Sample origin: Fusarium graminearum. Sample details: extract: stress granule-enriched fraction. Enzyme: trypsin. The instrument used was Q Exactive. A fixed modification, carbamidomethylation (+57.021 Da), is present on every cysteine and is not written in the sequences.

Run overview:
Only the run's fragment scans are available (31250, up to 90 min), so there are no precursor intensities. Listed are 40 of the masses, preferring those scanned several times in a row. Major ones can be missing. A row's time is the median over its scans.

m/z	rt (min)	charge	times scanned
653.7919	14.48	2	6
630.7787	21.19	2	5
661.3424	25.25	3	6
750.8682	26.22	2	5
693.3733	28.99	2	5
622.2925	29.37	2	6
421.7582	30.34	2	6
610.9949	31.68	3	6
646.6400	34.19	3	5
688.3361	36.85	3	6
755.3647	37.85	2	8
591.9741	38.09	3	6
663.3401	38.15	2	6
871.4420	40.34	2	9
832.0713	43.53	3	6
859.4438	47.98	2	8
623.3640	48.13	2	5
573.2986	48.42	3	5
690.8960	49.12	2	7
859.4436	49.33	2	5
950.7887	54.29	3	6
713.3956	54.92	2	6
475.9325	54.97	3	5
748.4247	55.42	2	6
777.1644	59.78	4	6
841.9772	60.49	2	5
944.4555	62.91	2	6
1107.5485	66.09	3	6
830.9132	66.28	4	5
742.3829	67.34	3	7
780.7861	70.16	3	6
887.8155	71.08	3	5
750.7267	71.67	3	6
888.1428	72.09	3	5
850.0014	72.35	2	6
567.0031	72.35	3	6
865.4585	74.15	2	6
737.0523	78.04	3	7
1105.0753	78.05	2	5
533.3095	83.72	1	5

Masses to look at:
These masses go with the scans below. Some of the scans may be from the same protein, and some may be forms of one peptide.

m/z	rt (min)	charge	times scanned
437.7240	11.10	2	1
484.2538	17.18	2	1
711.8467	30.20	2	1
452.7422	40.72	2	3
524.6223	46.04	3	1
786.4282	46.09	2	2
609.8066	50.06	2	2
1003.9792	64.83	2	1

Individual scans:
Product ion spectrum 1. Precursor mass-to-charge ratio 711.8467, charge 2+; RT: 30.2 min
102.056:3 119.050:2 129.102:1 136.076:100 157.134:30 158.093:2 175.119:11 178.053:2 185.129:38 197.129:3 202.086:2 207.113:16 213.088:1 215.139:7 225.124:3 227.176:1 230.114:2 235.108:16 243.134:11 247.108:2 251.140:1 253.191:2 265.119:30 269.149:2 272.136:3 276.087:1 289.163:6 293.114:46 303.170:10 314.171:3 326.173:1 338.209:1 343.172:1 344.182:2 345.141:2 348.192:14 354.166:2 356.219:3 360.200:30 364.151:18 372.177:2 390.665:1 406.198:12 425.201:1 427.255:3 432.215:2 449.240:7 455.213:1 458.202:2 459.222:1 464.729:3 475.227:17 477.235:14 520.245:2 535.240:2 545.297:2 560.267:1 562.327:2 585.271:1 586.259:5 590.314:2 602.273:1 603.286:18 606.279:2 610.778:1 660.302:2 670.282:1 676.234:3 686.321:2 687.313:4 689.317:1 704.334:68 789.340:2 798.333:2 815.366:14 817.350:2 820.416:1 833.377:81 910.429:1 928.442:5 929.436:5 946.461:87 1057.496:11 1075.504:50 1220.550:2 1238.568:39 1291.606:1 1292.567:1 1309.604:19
Proposed sequence: IAYELETQDANR 0.99
Peaks accounted for: E immonium 102.06, Y immonium 136.08, a2 157.13, y1-NH3 158.09, y1 175.12, b2 185.13, internal AY-CO 207.11, internal EL-CO 215.14, internal EL-H2O 225.12, internal TQ 230.11, internal AY 235.11, internal EL 243.13, internal YE-CO 265.12, y2-NH3 272.14, y2 289.16, internal YE 293.11, internal LET-H2O 326.17, y3-NH3 343.17, internal LET 344.18, internal TQD 345.14, b3 348.19, internal ELE-H2O 354.17, y3 360.20, internal AYE 364.15, internal ELE 372.18, internal YEL 406.20, a4 449.24, y4-NH3 458.20, b4-H2O 459.22, y8-H2O(2+) 464.73, y4 475.23, b4 477.24, internal YELE 535.24, a5 562.33, y5-H2O 585.27, y5-NH3 586.26, b5 590.31, y5 603.29, y10-H2O(2+) 610.78, y6-H2O 686.32, y6-NH3 687.31, y6 704.33, y7-H2O 815.37, b7 820.42, y7 833.38, y8-H2O 928.44, y8-NH3 929.44, y8 946.46, y9-H2O 1057.50, y9 1075.50, y10-H2O 1220.55, y10 1238.57, y11-NH3 1292.57, y11 1309.60

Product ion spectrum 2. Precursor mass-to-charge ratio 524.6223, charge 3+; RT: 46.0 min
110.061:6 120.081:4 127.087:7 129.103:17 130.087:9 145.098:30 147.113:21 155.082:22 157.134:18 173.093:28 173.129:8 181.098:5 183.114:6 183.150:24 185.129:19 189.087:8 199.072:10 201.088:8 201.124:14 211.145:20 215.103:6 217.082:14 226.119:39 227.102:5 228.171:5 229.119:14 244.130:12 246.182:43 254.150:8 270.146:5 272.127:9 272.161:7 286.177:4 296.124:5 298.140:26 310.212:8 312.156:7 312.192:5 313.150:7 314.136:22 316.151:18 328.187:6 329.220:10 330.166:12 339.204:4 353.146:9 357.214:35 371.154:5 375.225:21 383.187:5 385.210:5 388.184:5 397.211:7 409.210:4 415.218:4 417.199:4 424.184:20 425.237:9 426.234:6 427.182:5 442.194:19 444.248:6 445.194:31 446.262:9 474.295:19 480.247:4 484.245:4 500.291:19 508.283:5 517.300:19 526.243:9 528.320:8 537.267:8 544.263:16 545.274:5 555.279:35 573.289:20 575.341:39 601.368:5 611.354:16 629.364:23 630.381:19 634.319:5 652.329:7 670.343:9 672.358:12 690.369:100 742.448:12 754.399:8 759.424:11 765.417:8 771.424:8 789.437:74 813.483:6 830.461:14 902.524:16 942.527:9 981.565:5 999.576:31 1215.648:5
Proposed sequence: ATALSEPLVDTVEVK 0.99
Peaks accounted for: y1-H2O 129.10, y1-NH3 130.09, a2 145.10, y1 147.11, b2-H2O 155.08, internal AL-CO 157.13, b2 173.09, internal LS-CO 173.13, internal LS-H2O 183.11, internal PL-CO 183.15, internal AL 185.13, internal SE-CO 189.09, internal SE-H2O 199.07, internal LS 201.12, internal PL 211.15, internal VD 215.10, internal SE 217.08, b3-H2O 226.12, internal EP 227.10, y2-H2O 228.17, internal VE 229.12, b3 244.13, y2 246.18, internal ALS-H2O 254.15, internal ALS 272.16, internal TAL 286.18, internal SEP-H2O 296.12, internal VDT-H2O 298.14, internal PLV 310.21, internal LSE-H2O 312.16, internal SEP 314.14, internal VDT 316.15, internal LVD 328.19, a4 329.22, internal LSE 330.17, b4-H2O 339.20, b4 357.21, y3 375.23, internal VDTV 415.22, internal PLVD 425.24, b5-H2O 426.23, b5 444.25, internal DTVE 445.19, y4 474.30, y9(2+) 500.29, b6-H2O 555.28, b6 573.29, y5 575.34, b7-H2O 652.33, b7 670.34, y6-H2O 672.36, y6 690.37, b8-H2O 765.42, y7-H2O 771.42, y7 789.44, y8 902.52, y9-H2O 981.57, y9 999.58, y11 1215.65

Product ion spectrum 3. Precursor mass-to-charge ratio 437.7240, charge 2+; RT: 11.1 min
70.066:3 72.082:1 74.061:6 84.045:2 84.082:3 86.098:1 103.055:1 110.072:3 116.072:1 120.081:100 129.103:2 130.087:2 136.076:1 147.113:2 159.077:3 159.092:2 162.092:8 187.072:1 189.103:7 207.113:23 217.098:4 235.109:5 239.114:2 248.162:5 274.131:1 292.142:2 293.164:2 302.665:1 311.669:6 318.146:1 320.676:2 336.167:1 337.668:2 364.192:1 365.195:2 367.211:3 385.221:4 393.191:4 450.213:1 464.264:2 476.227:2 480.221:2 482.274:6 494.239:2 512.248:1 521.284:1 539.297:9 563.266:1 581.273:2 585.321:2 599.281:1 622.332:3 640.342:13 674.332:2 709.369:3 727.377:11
Proposed sequence: FSTGPHTK 0.99
Peaks accounted for: P immonium 70.07, T immonium 74.06, K-NH3 immonium 84.08, H immonium 110.07, F immonium 120.08, y1-H2O 129.10, y1-NH3 130.09, y1 147.11, internal TG 159.08, a2 207.11, b2-H2O 217.10, b2 235.11, internal HT 239.11, y2 248.16, internal GPH 292.14, y6-H2O(2+) 311.67, b3-H2O 318.15, y6(2+) 320.68, internal PHT 336.17, y7(2+) 364.19, y3-H2O 367.21, y3 385.22, internal TGPH 393.19, y4-H2O 464.26, y4 482.27, y5-H2O 521.28, y5 539.30, y6-H2O 622.33, y6 640.34, y7-H2O 709.37, y7 727.38

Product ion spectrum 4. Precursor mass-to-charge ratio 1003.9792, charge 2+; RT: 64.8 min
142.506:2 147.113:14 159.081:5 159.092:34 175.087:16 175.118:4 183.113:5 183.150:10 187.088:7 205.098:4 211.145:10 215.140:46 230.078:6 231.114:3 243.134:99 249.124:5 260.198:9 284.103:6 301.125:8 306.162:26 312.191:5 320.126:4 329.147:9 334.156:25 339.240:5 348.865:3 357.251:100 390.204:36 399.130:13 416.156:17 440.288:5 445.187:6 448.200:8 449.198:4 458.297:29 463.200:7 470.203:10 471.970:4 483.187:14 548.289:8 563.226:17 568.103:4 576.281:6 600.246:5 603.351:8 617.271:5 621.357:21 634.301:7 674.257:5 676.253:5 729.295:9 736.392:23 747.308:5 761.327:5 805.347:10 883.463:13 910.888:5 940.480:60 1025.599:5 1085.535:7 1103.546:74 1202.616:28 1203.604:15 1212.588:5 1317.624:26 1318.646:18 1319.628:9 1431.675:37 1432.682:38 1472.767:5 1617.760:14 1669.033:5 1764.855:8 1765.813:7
Proposed sequence: IEFWNDVYGFDYTPLK 0.99
Peaks accounted for: y1 147.11, W immonium 159.09, internal PL-CO 183.15, internal GF 205.10, internal PL 211.15, a2 215.14, internal ND 230.08, b2 243.13, y2 260.20, internal FW-CO 306.16, internal TPL 312.19, internal GFD 320.13, internal NDV 329.15, internal FW 334.16, y3-H2O 339.24, y3 357.25, b3 390.20, internal WND 416.16, y4-H2O 440.29, internal EFW-H2O 445.19, internal FWN 448.20, y4 458.30, internal EFW 463.20, internal YGFD 483.19, a4 548.29, internal FWND 563.23, b4 576.28, y5-H2O 603.35, y5 621.36, y6 736.39, b6 805.35, y7 883.46, y8 940.48, y9-H2O 1085.54, y9 1103.55, y10 1202.62, y11 1317.62, y12 1431.68, y12 isotope 1432.68, y13 1617.76, y14 1764.86

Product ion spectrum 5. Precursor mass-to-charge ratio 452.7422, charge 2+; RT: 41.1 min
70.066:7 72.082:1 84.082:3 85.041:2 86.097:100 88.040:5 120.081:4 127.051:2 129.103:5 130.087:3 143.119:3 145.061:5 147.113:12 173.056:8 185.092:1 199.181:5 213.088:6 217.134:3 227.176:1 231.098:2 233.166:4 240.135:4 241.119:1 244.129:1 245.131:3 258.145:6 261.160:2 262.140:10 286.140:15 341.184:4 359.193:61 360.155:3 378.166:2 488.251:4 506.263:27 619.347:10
Proposed sequence: DGLIFPDK 0.99
Peaks accounted for: P immonium 70.07, K-NH3 immonium 84.08, L/I immonium 86.10, a1 88.04, F immonium 120.08, y1-H2O 129.10, y1-NH3 130.09, a2 145.06, y1 147.11, b2 173.06, internal PD-CO 185.09, internal LI-CO 199.18, internal PD 213.09, internal FP-CO 217.13, internal LI 227.18, internal IF-CO 233.17, y2-H2O 244.13, internal FP 245.13, a3 258.15, internal IF 261.16, y2 262.14, b3 286.14, y3-H2O 341.18, y3 359.19, internal FPD 360.16, y4-H2O 488.25, y4 506.26, y5 619.35

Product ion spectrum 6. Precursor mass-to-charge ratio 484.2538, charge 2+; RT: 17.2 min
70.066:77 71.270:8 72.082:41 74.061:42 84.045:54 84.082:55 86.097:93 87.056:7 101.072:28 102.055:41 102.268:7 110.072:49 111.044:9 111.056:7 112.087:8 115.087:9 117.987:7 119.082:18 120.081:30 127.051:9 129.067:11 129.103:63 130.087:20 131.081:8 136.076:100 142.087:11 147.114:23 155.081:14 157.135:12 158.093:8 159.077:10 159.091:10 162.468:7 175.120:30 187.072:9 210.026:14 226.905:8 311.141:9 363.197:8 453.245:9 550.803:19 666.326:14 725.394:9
Proposed sequence: no confident match

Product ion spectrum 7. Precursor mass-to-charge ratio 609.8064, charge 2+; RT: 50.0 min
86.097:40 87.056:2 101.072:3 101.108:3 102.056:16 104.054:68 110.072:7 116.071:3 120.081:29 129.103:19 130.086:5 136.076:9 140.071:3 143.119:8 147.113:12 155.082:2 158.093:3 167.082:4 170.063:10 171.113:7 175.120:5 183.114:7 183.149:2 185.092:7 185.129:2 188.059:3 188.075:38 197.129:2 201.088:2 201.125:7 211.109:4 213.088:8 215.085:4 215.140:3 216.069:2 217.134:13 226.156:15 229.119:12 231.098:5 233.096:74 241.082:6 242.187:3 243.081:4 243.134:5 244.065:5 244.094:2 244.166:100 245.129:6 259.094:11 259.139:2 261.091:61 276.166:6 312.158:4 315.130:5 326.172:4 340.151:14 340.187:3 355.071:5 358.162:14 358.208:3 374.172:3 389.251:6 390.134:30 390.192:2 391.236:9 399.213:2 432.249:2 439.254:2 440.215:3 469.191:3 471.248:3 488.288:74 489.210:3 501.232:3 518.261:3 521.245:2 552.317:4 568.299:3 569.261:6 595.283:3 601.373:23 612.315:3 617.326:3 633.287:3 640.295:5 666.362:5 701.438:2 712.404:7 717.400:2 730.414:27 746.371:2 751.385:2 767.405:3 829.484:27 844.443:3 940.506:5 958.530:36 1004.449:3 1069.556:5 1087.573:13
Proposed sequence: MEEVELPFPK 0.99
Peaks accounted for: L/I immonium 86.10, K immonium 101.11, E immonium 102.06, M immonium 104.05, F immonium 120.08, y1-H2O 129.10, y1-NH3 130.09, y1 147.11, internal EV-CO 201.13, internal EV-H2O 211.11, internal EL-CO 215.14, internal PF-CO 217.13, y2-H2O 226.16, internal EV 229.12, internal EE-CO 231.10, a2 233.10, internal EE-H2O 241.08, b2-H2O 243.08, internal EL 243.13, y2 244.17, internal PF 245.13, internal EE 259.09, b2 261.09, internal EEV-H2O 340.15, internal ELP 340.19, internal EEV 358.16, b3 390.13, y3 391.24, internal VELP 439.25, internal EVEL 471.25, y4 488.29, y5 601.37, y6-H2O 712.40, y6 730.41, y7 829.48, y8 958.53, y9-H2O 1069.56, y9 1087.57

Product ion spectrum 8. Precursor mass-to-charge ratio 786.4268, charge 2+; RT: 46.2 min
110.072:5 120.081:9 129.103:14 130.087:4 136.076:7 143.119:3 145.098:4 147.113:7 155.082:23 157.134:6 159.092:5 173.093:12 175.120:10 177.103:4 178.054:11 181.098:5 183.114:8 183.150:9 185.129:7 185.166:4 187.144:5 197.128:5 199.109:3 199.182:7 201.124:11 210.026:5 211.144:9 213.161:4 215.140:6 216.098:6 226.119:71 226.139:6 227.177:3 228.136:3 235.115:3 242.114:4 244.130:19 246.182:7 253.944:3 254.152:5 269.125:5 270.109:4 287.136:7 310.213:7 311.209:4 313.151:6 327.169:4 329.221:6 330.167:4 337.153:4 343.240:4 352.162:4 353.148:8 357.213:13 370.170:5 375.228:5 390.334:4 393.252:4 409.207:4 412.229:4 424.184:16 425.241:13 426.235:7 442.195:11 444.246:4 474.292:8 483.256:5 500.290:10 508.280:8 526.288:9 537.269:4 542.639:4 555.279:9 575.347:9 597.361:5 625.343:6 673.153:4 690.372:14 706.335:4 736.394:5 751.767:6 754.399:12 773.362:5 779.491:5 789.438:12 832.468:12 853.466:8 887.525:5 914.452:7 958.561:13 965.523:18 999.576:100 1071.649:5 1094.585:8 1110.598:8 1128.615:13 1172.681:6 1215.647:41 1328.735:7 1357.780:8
Same neutral mass as scan 2, in a different charge state and at about the same time. Shared peaks include that scan's y3, y4, y5, y6, y7, y9, y9(2+) and y11.
Proposed sequence: ATALSEPLVDTVEVK 0.99
Peaks accounted for: y1-H2O 129.10, y1-NH3 130.09, a2 145.10, y1 147.11, b2-H2O 155.08, internal AL-CO 157.13, b2 173.09, internal LS-H2O 183.11, internal PL-CO 183.15, internal AL 185.13, internal LV-CO 185.17, internal LS 201.12, internal PL 211.14, internal LV 213.16, b3-H2O 226.12, b3 244.13, y2 246.18, internal PLV 310.21, a4 329.22, internal LSE 330.17, b4 357.21, y3 375.23, internal PLVD 425.24, b5-H2O 426.24, b5 444.25, y4 474.29, y9(2+) 500.29, internal PLVDT 526.29, b6-H2O 555.28, y5 575.35, y6 690.37, y7 789.44, y9 999.58, y10-H2O 1110.60, y10 1128.62, y11 1215.65, y12 1328.74

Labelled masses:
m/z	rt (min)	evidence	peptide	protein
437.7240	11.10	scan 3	FSTGPHTK	Ribosome biogenesis protein NSA2 (A0A4E9DY99)
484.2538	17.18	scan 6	no label	-
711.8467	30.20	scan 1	IAYELETQDANR	Ribosome biogenesis protein NSA2 (A0A4E9DY99)
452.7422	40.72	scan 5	DGLIFPDK	Ribosome biogenesis protein NSA2 (A0A4E9DY99)
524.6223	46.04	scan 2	ATALSEPLVDTVEVK	Ribosome biogenesis protein NSA2 (A0A4E9DY99)
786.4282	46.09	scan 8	ATALSEPLVDTVEVK	Ribosome biogenesis protein NSA2 (A0A4E9DY99)
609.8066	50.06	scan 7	MEEVELPFPK	Ribosome biogenesis protein NSA2 (A0A4E9DY99)
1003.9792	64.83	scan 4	IEFWNDVYGFDYTPLK	Ribosome biogenesis protein NSA2 (A0A4E9DY99)

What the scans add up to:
- Scans 1, 2, 3, 4, 5, 7 and 8: 6 peptides of Ribosome biogenesis protein NSA2 (FUG_LOCUS257742, A0A4E9DY99, Gibberella zeae). These scans cover residues 1364-1373, 1406-1413, 1431-1461, 1519-1526 and 1569-1580 of its 1591 residues.